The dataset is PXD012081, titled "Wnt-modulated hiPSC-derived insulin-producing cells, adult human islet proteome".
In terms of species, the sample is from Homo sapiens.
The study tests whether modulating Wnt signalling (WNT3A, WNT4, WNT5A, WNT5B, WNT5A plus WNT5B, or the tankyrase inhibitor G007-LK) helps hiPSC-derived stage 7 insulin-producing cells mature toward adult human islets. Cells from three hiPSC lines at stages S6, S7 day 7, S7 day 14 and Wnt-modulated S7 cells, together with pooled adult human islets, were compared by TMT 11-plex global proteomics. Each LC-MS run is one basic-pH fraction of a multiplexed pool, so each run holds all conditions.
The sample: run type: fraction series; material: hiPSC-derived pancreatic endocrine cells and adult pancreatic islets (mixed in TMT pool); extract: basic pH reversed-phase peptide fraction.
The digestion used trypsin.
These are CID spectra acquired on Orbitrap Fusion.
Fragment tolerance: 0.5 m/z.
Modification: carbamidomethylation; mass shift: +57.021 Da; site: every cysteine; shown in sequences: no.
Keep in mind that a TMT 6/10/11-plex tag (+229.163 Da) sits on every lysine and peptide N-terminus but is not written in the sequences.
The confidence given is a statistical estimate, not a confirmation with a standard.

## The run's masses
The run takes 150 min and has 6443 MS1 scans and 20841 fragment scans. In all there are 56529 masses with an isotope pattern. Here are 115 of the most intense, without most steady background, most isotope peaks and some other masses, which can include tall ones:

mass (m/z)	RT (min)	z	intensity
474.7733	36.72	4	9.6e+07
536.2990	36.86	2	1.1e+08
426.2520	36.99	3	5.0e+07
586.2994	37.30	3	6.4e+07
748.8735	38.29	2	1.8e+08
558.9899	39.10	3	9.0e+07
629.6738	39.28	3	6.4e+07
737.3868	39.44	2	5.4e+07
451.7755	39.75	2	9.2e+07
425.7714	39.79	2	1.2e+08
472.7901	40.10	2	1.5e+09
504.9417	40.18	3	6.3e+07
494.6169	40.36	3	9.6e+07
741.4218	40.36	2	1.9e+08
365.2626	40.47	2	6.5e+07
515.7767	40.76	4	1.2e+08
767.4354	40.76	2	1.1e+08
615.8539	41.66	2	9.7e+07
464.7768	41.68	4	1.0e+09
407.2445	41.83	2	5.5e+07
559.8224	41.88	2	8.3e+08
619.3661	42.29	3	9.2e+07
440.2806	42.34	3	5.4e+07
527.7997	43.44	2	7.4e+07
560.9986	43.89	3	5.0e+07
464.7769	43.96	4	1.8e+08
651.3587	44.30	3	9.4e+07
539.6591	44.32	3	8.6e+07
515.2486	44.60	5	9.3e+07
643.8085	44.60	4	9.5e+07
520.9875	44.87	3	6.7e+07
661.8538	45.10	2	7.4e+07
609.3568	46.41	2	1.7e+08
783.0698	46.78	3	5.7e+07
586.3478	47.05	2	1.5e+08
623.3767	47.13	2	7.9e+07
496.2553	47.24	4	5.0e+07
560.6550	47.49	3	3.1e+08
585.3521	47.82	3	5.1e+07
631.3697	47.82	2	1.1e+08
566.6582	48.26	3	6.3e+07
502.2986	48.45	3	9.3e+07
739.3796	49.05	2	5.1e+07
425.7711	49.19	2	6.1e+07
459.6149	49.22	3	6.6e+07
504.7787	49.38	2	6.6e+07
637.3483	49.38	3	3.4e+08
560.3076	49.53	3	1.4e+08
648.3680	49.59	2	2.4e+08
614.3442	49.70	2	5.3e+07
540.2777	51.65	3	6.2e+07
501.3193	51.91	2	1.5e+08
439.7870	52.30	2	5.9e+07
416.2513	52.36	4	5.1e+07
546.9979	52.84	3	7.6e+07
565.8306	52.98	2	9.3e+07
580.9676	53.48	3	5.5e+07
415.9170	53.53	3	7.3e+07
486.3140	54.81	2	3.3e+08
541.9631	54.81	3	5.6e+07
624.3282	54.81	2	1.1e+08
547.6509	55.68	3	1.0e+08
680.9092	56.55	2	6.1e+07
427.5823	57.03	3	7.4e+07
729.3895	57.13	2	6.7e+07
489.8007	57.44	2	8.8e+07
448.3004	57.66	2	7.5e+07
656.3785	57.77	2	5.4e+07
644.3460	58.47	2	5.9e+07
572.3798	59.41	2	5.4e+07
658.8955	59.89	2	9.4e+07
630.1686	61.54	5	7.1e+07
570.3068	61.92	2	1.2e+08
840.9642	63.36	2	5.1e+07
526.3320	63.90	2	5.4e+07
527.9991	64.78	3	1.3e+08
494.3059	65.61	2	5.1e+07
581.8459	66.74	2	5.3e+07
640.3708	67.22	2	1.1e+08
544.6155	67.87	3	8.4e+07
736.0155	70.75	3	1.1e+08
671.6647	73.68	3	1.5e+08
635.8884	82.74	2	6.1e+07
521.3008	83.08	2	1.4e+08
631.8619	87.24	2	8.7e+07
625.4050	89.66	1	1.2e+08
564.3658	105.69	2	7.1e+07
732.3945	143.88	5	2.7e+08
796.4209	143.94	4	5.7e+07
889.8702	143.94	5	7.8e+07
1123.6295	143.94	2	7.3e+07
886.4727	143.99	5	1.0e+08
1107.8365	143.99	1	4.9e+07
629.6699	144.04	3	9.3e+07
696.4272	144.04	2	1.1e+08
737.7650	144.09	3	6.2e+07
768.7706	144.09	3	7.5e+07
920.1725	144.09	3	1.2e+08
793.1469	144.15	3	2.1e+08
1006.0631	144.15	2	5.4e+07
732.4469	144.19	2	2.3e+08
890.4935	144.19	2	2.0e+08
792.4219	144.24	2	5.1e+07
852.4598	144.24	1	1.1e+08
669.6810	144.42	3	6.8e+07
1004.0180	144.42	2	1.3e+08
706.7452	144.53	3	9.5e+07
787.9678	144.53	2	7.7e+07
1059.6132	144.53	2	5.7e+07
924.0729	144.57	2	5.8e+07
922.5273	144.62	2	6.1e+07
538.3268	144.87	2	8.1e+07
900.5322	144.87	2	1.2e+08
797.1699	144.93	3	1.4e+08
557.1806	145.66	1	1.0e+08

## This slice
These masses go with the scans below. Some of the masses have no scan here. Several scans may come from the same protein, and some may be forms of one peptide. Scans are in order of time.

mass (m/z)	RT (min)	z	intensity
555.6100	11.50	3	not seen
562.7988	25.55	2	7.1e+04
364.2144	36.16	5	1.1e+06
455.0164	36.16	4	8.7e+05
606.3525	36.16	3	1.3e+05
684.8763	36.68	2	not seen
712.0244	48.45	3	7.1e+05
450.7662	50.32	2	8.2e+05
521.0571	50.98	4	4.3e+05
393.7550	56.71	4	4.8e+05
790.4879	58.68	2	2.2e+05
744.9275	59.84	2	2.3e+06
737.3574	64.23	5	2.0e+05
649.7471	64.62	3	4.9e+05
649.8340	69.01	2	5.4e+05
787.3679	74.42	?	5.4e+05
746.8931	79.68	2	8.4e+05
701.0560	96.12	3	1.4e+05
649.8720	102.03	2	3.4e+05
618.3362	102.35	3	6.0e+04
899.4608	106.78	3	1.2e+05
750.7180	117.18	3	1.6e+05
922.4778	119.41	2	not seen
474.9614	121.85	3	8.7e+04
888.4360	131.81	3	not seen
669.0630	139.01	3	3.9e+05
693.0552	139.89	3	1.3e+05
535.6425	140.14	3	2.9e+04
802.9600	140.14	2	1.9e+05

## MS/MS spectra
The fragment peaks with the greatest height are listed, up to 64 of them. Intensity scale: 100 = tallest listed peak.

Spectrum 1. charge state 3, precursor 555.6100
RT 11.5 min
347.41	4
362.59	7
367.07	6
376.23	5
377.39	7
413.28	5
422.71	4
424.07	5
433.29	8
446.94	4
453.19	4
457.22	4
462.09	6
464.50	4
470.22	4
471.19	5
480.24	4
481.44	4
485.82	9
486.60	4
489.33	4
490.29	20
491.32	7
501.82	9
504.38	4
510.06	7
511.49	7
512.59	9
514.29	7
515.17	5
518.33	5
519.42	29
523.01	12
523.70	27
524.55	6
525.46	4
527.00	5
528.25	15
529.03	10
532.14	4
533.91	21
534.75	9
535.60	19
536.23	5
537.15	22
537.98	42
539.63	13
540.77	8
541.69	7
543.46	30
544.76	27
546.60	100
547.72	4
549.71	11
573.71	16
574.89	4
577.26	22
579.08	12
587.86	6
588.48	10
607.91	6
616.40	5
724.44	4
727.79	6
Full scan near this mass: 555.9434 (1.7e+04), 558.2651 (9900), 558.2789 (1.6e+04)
Candidate: HPECSTM[Oxidation]SGGK 0.99
Fragment annotation: 544.76 -> b7++, 537.15 -> y8++, 577.26 -> y4, 490.29 -> y3, 549.71 -> precursor-H2O+++, 588.48 -> b8++, 433.29 -> y2, 491.32 -> y3 iso1, 376.23 -> y1, 724.44 -> y5

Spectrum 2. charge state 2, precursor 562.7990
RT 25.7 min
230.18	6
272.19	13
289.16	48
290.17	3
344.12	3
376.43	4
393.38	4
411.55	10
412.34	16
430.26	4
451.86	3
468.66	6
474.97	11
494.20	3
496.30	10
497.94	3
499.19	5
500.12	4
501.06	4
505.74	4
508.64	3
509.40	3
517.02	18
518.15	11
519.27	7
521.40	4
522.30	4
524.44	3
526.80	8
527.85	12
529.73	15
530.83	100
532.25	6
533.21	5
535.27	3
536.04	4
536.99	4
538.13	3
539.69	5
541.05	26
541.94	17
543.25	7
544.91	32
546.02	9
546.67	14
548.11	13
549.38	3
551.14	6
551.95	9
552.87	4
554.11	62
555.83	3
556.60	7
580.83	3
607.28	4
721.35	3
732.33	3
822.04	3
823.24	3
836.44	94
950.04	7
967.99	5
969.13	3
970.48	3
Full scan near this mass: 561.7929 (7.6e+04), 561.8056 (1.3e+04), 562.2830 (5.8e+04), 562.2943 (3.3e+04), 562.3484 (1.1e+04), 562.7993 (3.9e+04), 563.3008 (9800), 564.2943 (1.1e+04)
Candidate: YTLNDNR 0.95
Fragment annotation: 836.44 -> b5, 554.11 -> precursor-H2O++, 289.16 -> y2, 272.19 -> y2-NH3, 393.38 -> b1, 607.28 -> b3, 494.20 -> b2, 732.33 -> y6, 721.35 -> b4

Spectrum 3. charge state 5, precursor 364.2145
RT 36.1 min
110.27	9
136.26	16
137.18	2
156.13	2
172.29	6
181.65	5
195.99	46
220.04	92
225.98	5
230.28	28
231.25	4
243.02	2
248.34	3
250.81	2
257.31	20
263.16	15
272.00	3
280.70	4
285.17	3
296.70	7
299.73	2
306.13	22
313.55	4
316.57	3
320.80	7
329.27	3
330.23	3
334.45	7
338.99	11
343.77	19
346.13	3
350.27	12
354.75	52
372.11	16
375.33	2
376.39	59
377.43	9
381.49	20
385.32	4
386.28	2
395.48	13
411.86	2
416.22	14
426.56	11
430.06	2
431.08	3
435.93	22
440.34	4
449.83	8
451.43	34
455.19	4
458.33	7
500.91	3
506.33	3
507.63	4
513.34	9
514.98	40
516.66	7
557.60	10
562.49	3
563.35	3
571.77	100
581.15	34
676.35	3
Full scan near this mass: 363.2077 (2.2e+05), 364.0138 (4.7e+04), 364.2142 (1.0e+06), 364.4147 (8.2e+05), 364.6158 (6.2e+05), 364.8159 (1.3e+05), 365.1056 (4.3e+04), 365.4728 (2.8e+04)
Candidate: RRDEELIYHK 0.99
Fragment annotation: 571.77 -> b7++, 376.39 -> y1, 514.98 -> b6++, 581.15 -> y7++, 306.13 -> b5+++, 435.93 -> b8+++, 257.31 -> y2++, 381.49 -> b7+++, 343.77 -> b6+++, 136.26 -> Y immonium, 395.48 -> y4++, 110.27 -> H immonium, 377.43 -> y1 iso1, 513.34 -> y2, 458.33 -> b5++, 676.35 -> y3

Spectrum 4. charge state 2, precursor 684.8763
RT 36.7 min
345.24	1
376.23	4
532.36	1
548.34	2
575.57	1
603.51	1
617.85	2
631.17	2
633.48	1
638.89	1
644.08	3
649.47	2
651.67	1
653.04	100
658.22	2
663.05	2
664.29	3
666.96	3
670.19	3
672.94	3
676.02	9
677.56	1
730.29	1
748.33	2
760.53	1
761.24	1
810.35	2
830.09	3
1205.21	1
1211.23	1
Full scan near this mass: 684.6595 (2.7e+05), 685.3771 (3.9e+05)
Candidate: DSM[Oxidation]LETAK 0.90
Fragment annotation: 676.02 -> precursor-H2O++, 376.23 -> y1, 664.29 -> a4

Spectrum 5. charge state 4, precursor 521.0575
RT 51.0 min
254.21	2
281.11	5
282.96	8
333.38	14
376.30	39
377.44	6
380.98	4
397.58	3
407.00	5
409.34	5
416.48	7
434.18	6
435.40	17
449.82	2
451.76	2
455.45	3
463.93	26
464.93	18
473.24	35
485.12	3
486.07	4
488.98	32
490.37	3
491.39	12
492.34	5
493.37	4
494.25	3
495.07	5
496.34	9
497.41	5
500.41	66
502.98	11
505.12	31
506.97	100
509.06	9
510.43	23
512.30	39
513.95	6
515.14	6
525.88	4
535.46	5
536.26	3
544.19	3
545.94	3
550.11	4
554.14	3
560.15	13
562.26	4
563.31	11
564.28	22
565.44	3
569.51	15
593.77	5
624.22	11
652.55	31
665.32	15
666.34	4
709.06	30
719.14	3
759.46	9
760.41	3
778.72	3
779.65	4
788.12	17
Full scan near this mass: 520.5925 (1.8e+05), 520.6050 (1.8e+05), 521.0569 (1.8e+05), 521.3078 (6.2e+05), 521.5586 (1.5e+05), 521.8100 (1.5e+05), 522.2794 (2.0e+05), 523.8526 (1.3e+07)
Candidate: VAHRPVTQQGLTGMK 0.98
Fragment annotation: 506.97 -> b12+++ or y2, 376.30 -> y1, 473.24 -> b11+++ or y7-H2O++, 652.55 -> b10++, 709.06 -> b11++, 564.28 -> y3, 435.40 -> b10+++, 788.12 -> b13++, 569.51 -> b14+++, 665.32 -> y4, 333.38 -> y4++, 560.15 -> b8++, 624.22 -> b9++, 759.46 -> b12++, 377.44 -> y1 iso1, 666.34 -> y4 iso1, 565.44 -> y3 iso1

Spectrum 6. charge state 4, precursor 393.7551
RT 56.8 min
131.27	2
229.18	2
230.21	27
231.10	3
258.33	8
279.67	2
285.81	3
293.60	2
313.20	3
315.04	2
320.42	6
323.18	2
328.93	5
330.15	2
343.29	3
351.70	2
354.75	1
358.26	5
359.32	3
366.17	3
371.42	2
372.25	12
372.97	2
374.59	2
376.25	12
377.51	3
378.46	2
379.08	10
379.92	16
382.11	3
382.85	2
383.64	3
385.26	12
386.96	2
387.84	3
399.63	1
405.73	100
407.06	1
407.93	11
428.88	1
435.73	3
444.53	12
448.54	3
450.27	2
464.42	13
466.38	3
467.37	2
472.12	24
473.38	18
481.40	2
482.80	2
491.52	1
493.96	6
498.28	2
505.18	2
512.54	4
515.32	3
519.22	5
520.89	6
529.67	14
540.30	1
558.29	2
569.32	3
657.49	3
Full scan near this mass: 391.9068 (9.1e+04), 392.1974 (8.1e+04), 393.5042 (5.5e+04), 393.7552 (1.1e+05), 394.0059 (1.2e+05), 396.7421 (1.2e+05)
Candidate: ERAVELLRK 0.99
Fragment annotation: 405.73 -> y8+++, 379.92 -> y4++, 529.67 -> y7++, 464.42 -> b6++, 376.25 -> y1, 444.53 -> y5++, 407.93 -> b5++, 493.96 -> y6++, 343.29 -> b4++

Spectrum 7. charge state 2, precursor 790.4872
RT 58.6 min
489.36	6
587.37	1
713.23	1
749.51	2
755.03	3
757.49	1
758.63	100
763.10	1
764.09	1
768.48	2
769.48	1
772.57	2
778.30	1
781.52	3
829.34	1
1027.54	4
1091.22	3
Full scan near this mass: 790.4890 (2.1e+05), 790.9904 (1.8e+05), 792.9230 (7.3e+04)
Candidate: KLEM[Oxidation]DLK 0.55 or KEIM[Oxidation]DLK 0.25 or KEDM[Oxidation]LLK 0.10
More than one sequence is compatible with the scan.
Fragment annotation under the best match: 489.36 -> y2, 781.52 -> precursor-H2O++

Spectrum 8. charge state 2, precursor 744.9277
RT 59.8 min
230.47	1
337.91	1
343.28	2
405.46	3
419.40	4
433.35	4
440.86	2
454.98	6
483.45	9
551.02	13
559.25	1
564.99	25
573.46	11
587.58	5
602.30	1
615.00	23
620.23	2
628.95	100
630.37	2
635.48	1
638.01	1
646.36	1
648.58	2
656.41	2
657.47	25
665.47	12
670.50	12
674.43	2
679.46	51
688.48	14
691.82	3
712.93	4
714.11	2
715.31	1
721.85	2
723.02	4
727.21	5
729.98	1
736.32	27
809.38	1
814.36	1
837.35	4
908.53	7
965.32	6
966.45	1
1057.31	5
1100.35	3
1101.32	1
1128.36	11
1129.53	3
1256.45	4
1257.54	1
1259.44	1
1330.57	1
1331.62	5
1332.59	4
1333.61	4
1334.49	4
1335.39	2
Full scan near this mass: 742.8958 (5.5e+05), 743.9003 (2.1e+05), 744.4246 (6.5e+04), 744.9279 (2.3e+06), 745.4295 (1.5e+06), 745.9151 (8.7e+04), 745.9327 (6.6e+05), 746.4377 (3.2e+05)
Candidate: KSYAGYQTL 0.99
Fragment annotation: 628.95 -> b7++, 679.46 -> b8++, 564.99 -> b6++, 1128.36 -> b6, 483.45 -> b5++, 908.53 -> b4, 965.32 -> b5, 1256.45 -> b7, 837.35 -> b3, 1129.53 -> b6 iso1, 1100.35 -> a6, 674.43 -> b2, 1257.54 -> b7 iso1, 966.45 -> b5 iso1

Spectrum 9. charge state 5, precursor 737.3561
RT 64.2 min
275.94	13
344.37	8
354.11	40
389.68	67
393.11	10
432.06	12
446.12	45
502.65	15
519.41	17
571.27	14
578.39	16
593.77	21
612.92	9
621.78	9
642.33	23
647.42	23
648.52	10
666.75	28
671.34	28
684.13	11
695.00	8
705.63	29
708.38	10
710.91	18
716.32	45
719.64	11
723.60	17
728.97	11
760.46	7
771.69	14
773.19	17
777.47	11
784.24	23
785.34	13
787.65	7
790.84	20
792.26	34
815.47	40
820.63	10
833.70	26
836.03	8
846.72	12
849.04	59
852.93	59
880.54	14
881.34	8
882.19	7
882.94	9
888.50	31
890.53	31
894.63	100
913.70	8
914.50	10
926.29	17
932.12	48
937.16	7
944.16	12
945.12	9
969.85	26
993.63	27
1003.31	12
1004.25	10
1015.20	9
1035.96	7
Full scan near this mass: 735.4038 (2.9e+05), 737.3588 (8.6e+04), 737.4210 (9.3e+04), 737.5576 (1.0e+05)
Candidate: NPHQALLHTANRPEDECVGEGLACHQLCAR 0.99
Fragment annotation: 389.68 -> b5++, 932.12 -> y24+++, 446.12 -> b6++, 354.11 -> b4++, 792.26 -> b12++, 890.53 -> b6, 784.24 -> y6, 647.42 -> y5, 519.41 -> y4, 578.39 -> b3, 880.54 -> y15++, 785.34 -> y6 iso1, 777.47 -> b5, 648.52 -> y5 iso1, 344.37 -> b1, 760.46 -> b5-NH3, 1035.96 -> y27+++

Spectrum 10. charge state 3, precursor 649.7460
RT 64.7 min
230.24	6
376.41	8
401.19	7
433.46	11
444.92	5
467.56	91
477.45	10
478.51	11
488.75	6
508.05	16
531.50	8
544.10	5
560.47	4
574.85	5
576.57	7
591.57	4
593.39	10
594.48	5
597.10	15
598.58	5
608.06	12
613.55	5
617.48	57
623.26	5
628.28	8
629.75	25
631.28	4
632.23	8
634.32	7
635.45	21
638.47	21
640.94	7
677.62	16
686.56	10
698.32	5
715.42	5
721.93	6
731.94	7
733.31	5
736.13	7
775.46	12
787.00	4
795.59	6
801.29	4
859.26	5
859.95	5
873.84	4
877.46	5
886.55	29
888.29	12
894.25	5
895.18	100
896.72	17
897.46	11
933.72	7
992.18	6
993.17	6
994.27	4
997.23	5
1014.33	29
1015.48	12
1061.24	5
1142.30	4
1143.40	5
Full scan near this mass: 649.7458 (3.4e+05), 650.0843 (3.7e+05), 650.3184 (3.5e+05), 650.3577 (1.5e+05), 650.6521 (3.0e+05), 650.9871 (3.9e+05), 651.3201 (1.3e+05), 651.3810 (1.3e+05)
Candidate: VRTELADKVTK 0.98
Fragment annotation: 467.56 -> y4++ or b2-H2O, 677.62 -> b8-H2O++, 508.05 -> b7++, 608.06 -> y7-H2O++, 686.56 -> b8++, 477.45 -> y2, 376.41 -> y1, 736.13 -> b9++, 731.94 -> y9++, 576.57 -> y3, 933.72 -> y4, 715.42 -> b4, 560.47 -> y6++

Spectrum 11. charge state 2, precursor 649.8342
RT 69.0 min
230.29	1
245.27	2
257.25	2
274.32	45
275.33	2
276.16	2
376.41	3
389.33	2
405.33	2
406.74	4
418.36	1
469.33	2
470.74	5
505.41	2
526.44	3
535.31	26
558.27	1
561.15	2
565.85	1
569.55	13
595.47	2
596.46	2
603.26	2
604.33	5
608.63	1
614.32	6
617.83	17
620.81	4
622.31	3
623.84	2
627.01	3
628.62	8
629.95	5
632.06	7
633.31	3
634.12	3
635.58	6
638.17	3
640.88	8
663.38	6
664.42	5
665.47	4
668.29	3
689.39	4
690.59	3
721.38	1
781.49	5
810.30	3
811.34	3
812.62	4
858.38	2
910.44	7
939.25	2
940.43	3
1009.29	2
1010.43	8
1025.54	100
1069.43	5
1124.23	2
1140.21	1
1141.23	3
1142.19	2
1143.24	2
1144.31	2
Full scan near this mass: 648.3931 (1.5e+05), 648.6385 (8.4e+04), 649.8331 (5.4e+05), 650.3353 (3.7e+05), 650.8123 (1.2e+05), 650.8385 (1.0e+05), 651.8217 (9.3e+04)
Candidate: GMSYLEDVR 0.99
Fragment annotation: 1025.54 -> b7, 274.32 -> y2, 910.44 -> b6, 614.32 -> y5-NH3, 781.49 -> b5, 668.29 -> b4, 389.33 -> y3, 257.25 -> y2-NH3

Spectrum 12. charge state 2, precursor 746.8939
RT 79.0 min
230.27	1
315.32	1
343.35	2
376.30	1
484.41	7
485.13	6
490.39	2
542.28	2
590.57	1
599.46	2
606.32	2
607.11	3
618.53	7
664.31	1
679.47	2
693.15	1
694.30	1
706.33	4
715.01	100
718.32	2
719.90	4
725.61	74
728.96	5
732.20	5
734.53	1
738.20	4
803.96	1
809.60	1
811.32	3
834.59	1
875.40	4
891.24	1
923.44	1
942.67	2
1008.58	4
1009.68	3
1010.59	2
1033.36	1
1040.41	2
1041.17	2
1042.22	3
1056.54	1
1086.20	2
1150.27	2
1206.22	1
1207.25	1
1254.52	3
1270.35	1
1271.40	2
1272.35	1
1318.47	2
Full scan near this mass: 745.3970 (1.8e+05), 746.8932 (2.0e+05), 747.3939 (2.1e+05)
Candidate: LFQPNLNM[Oxidation]DR 0.99
Fragment annotation: 618.53 -> b3, 875.40 -> y7, 811.32 -> b5-H2O, 490.39 -> b2, 343.35 -> b1

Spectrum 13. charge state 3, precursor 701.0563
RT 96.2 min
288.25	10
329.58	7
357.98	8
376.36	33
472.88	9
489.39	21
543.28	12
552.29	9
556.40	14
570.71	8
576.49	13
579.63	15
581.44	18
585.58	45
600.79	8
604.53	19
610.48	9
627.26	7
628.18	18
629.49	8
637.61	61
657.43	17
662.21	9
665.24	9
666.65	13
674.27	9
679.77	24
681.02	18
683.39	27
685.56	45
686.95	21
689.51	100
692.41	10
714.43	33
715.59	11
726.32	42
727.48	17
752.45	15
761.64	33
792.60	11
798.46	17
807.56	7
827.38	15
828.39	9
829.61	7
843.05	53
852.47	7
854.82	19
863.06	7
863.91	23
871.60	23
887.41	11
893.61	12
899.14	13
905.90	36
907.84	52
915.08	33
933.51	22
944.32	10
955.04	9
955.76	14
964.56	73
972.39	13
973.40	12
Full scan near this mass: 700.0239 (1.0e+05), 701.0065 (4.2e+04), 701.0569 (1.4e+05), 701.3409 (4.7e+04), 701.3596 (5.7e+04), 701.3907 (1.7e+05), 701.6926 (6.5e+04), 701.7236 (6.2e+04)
Candidate: QVVAVTGDGTN[Deamidated]DGPALK 0.95
Fragment annotation: 685.56 -> b12-H2O++, 726.32 -> b5, 376.36 -> y1, 714.43 -> y5, 489.39 -> y2, 727.48 -> b5 iso1, 657.43 -> y4, 579.63 -> b10++, 827.38 -> b6, 556.40 -> b3, 715.59 -> y5 iso1, 552.29 -> y9++, 472.88 -> y7++, 828.39 -> b6 iso1, 329.58 -> y4++, 627.26 -> b4

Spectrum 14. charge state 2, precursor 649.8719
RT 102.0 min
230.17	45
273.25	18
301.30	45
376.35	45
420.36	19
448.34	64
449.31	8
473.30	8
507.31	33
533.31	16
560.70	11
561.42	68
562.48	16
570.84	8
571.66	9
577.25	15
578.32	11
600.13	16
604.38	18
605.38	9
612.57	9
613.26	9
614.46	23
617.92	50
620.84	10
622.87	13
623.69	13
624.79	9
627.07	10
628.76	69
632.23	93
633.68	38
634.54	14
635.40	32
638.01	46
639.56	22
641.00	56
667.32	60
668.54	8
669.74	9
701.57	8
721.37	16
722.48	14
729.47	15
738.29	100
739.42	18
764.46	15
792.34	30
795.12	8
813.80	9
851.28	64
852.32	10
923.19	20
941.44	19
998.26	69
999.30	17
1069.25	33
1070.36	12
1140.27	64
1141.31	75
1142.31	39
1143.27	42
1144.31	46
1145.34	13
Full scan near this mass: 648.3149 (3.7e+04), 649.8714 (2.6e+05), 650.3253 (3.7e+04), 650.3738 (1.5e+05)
Candidate: AFLACMK 0.99
Fragment annotation: 738.29 -> y4, 632.23 -> b4, 998.26 -> y6, 561.42 -> b3, 851.28 -> y5, 448.34 -> b2, 667.32 -> y3, 641.00 -> precursor-H2O++, 301.30 -> b1, 376.35 -> y1, 507.31 -> y2, 792.34 -> b5, 614.46 -> b4-H2O, 420.36 -> a2, 739.42 -> y4 iso1, 273.25 -> a1, 999.30 -> y6 iso1, 533.31 -> a3, 562.48 -> b3 iso1, 721.37 -> y4-NH3, 852.32 -> y5 iso1, 449.31 -> b2 iso1

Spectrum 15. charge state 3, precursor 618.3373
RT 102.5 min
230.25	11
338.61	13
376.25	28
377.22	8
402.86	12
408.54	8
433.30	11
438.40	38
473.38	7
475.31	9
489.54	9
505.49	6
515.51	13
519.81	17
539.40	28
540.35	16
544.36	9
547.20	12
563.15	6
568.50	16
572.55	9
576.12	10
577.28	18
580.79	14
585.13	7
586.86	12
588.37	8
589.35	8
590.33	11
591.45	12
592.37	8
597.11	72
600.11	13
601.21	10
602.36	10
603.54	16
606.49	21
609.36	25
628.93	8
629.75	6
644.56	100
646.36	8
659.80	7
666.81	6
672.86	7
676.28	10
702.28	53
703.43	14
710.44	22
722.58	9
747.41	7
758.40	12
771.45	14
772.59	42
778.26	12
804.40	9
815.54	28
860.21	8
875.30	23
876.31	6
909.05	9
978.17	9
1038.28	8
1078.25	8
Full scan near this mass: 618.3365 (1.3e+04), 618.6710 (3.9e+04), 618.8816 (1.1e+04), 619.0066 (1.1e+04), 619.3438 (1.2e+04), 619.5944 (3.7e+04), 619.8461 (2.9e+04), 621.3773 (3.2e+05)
Candidate: M[Oxidation]TVVQAYIGGIHYR 0.99
Fragment annotation: 702.28 -> y6, 438.40 -> b6++, 815.54 -> y7, 875.30 -> b6, 577.28 -> b3, 519.81 -> b7++, 703.43 -> y6 iso1, 758.40 -> b12++, 676.28 -> b4, 475.31 -> y3, 804.40 -> b5, 589.35 -> y10++, 588.37 -> y4, 408.54 -> y7++, 1038.28 -> b7, 876.31 -> b6 iso1

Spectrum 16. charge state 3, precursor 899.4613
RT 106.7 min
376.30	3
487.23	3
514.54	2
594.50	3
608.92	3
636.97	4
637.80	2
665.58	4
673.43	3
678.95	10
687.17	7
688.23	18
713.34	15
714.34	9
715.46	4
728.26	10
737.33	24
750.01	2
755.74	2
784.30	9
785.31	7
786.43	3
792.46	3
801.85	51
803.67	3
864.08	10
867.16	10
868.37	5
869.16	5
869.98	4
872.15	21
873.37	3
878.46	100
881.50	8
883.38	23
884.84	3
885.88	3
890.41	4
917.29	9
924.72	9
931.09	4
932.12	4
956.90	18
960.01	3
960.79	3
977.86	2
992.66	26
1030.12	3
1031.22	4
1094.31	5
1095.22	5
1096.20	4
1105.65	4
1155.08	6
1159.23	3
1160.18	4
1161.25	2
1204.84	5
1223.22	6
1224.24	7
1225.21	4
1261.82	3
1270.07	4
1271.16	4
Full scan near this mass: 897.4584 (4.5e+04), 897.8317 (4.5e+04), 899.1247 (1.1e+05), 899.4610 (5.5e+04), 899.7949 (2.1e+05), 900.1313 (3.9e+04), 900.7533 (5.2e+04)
Candidate: no peptide assigned

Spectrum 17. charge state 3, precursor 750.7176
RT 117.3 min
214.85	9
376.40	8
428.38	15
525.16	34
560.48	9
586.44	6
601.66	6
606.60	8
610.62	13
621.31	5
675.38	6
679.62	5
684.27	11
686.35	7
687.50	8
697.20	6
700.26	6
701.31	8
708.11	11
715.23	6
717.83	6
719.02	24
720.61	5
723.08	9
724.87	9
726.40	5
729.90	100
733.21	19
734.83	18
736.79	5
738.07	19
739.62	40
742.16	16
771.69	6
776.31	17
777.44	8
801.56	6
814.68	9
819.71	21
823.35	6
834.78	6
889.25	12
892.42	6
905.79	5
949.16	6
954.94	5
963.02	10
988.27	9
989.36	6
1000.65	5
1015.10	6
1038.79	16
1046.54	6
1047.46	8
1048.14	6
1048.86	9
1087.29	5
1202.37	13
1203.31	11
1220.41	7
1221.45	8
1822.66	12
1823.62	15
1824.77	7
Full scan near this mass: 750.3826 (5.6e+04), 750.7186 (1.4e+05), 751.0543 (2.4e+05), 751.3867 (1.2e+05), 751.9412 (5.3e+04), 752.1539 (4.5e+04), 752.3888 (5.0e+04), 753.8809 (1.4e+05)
Candidate: LASCDIVVDVGGEYDPRR 0.99
Fragment annotation: 525.16 -> y9++, 738.07 -> y13++, 776.31 -> b5, 1038.79 -> b17++, 428.38 -> y3, 1823.62 -> b15 iso1, 1202.37 -> b9, 1822.66 -> b15, 889.25 -> b6, 1203.31 -> b9 iso1, 708.11 -> b12++, 988.27 -> b7, 214.85 -> y3++, 777.44 -> b5 iso1, 949.16 -> y8, 601.66 -> b9++, 892.42 -> y7, 1048.14 -> y9, 989.36 -> b7 iso1, 679.62 -> b11++, 1087.29 -> b8

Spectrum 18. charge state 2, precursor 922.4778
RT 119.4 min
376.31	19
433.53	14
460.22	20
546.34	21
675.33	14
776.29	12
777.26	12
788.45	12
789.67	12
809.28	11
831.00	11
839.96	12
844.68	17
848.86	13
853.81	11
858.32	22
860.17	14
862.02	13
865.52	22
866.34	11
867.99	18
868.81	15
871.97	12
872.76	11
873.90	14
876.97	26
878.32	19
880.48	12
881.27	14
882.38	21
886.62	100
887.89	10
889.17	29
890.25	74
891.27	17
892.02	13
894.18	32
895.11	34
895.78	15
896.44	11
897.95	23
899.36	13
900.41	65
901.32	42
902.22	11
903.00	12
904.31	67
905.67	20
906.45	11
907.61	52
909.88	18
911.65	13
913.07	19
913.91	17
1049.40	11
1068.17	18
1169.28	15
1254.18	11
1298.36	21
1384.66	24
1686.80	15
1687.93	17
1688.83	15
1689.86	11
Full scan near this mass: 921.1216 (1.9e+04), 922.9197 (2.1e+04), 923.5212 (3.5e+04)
Candidate: N[Deamidated]DSFTTCIELGK 0.85
Fragment annotation: 1384.66 -> y10, 546.34 -> y3, 460.22 -> b2, 878.32 -> b6-H2O, 376.31 -> y1, 675.33 -> y4, 788.45 -> y5, 777.26 -> b5-H2O, 896.44 -> b6

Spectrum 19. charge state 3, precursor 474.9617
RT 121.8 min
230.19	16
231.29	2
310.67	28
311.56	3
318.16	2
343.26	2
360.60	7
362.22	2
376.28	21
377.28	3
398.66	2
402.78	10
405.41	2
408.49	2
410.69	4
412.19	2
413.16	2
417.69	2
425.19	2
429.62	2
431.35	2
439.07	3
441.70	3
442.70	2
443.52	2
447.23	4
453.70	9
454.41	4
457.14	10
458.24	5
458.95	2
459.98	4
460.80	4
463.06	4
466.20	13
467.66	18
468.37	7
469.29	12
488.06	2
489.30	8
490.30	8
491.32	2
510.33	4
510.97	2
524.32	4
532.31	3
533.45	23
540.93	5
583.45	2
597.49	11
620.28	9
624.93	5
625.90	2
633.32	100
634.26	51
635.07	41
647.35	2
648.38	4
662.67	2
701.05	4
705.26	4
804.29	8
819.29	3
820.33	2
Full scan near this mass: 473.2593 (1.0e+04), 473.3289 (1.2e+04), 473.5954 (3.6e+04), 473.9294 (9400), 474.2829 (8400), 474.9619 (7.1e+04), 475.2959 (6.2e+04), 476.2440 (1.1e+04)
Candidate: M[Oxidation]ITLTELK 0.50 or LFVNTSKR 0.15
More than one sequence is compatible with the scan.
Fragment annotation under the best match: 376.28 -> y1, 467.66 -> y6++ or b6++, 469.29 -> precursor-H2O+++, 489.30 -> y2

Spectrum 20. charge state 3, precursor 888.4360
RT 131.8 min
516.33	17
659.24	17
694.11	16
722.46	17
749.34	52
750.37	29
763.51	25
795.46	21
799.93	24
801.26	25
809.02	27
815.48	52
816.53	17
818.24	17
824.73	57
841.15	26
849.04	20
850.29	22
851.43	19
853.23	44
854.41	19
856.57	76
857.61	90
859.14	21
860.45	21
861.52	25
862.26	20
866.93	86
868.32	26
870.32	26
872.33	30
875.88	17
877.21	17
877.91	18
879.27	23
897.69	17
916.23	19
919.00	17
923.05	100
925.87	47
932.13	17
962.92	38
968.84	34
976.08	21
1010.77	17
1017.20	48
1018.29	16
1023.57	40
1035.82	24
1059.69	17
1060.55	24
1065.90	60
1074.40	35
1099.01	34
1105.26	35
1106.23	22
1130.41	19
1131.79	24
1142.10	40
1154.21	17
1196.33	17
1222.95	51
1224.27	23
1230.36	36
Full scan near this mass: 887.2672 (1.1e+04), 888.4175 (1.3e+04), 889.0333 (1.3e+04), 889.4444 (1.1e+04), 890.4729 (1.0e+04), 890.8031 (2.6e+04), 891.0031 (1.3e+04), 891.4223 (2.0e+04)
Candidate: LEDSGSAQLFMTHSEGIDLNNR 0.90
Fragment annotation: 1017.20 -> b17++, 1074.40 -> b18++, 801.26 -> y7, 932.13 -> b15++, 516.33 -> y4, 818.24 -> b6, 694.11 -> y12++

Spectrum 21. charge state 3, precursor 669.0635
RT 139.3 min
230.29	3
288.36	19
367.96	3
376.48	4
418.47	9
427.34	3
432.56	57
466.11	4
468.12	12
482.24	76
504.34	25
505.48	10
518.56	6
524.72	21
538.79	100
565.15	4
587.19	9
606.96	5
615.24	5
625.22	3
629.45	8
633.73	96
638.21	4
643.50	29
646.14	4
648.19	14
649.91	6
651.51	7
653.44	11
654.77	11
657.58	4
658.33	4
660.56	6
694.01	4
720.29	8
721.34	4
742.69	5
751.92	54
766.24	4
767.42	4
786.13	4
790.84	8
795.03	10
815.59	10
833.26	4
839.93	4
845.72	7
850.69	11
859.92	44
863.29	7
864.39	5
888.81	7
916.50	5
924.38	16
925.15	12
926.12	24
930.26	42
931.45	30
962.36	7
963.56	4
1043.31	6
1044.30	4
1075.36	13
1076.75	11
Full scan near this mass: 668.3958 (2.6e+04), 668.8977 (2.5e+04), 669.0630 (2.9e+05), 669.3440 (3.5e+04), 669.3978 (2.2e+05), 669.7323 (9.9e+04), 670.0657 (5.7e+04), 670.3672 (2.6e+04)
Candidate: FKEVIPITDSELR 0.99
Fragment annotation: 538.79 -> b5++, 482.24 -> b4++, 432.56 -> b3++, 751.92 -> b9++, 859.92 -> b11++, 930.26 -> y8, 931.45 -> y8 iso1, 643.50 -> b7++, 504.34 -> y4, 288.36 -> y2, 850.69 -> b11-H2O++, 795.03 -> b10++, 505.48 -> y4 iso1, 587.19 -> b6++, 720.29 -> y6, 721.34 -> y6 iso1, 833.26 -> y7, 694.01 -> b8++

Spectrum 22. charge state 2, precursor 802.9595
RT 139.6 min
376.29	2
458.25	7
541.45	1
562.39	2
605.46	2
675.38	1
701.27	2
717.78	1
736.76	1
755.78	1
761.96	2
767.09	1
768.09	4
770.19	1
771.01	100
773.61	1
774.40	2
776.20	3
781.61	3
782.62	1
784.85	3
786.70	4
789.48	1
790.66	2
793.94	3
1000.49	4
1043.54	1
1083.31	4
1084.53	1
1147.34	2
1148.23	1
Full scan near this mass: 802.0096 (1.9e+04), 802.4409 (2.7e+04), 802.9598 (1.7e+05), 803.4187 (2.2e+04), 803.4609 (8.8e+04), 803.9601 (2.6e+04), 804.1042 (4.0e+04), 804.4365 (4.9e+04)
Candidate: LDM[Oxidation]PEVLWK 0.90
Fragment annotation: 458.25 -> b2, 1000.49 -> y6, 793.94 -> precursor-H2O++, 605.46 -> b3, 376.29 -> y1

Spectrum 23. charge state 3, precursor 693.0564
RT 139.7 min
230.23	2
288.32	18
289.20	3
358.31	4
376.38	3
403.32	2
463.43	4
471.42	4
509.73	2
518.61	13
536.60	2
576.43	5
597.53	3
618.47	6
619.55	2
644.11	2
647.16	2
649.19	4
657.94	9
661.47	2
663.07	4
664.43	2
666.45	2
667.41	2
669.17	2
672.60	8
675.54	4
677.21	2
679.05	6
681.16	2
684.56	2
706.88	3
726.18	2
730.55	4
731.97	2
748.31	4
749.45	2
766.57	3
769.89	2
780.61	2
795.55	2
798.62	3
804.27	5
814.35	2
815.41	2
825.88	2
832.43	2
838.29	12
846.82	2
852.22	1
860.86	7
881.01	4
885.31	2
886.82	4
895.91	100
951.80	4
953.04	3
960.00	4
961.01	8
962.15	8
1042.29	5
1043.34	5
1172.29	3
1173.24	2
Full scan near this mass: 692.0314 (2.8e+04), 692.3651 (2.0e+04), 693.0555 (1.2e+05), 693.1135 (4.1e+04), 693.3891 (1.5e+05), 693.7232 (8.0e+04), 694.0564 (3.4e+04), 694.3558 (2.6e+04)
Candidate: QIFPVLDCKDDLR 0.99
Fragment annotation: 895.91 -> b11++, 288.32 -> y2, 518.61 -> y6++, 838.29 -> b10++, 618.47 -> b3, 471.42 -> b2, 730.55 -> y10++, 358.31 -> b1, 403.32 -> y3, 780.61 -> b9++, 619.55 -> b3 iso1

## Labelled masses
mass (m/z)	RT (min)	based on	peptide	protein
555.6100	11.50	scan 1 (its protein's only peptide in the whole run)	HPECSTM[Oxidation]SGGK	OSGEPL1 (rests on one peptide)
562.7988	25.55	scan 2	YTLNDNR	PLXNB1
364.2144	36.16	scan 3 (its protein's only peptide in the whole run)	RRDEELIYHK	ECE1 (rests on one peptide)
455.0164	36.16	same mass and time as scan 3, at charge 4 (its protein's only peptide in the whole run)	RRDEELIYHK	ECE1 (rests on one peptide)
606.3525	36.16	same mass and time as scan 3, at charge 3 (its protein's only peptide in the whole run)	RRDEELIYHK	ECE1 (rests on one peptide)
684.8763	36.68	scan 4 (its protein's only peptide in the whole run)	DSM[Oxidation]LETAK	CABIN1 (rests on one peptide)
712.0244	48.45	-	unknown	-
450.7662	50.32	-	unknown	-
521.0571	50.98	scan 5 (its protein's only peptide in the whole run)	VAHRPVTQQGLTGMK	IFT74 (rests on one peptide)
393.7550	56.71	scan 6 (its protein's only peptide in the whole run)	ERAVELLRK	PSMB2 (rests on one peptide)
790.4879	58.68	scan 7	KLEM[Oxidation]DLK (uncertain)	MYH9, if the peptide is right
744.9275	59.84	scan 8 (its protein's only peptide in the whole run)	KSYAGYQTL	LAMP2 (rests on one peptide)
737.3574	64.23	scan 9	NPHQALLHTANRPEDECVGEGLACHQLCAR	ERBB2
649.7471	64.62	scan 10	VRTELADKVTK	MYH9
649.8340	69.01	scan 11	GMSYLEDVR	ERBB2
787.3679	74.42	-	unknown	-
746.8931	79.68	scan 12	LFQPNLNM[Oxidation]DR	BCAT1
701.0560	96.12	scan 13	QVVAVTGDGTN[Deamidated]DGPALK	ATP2B4 (or a close relative)
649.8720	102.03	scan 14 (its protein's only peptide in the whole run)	AFLACMK	FAM120C (rests on one peptide)
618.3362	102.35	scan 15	M[Oxidation]TVVQAYIGGIHYR	ATP2B4
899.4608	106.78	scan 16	unknown	-
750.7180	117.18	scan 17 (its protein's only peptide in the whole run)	LASCDIVVDVGGEYDPRR	MYG1 (rests on one peptide)
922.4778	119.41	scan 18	N[Deamidated]DSFTTCIELGK	SPTBN1
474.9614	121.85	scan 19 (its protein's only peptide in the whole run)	M[Oxidation]ITLTELK (only a guess)	LRRC8B, if the peptide is right (rests on one peptide)
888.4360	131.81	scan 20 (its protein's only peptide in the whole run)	LEDSGSAQLFMTHSEGIDLNNR	AKAP10 (rests on one peptide)
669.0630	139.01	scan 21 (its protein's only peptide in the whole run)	FKEVIPITDSELR	PPP4R3B (rests on one peptide)
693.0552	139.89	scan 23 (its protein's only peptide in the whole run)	QIFPVLDCKDDLR	SUPV3L1 (rests on one peptide)
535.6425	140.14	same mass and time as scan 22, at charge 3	LDM[Oxidation]PEVLWK	CRNKL1
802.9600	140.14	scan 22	LDM[Oxidation]PEVLWK	CRNKL1

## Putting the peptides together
- Scans 9 and 11: 2 peptides of Receptor tyrosine-protein kinase erbB-2 (ERBB2, P04626). These scans cover residues 488-517 and 832-840 of its 1255 residues.
- Scans 13 and 15: 2 peptides of Plasma membrane calcium-transporting ATPase 4 (ATP2B4, P23634). These scans cover residues 475-488 and 778-794 of its 1241 residues. 1 of the peptides could also come from a close relative.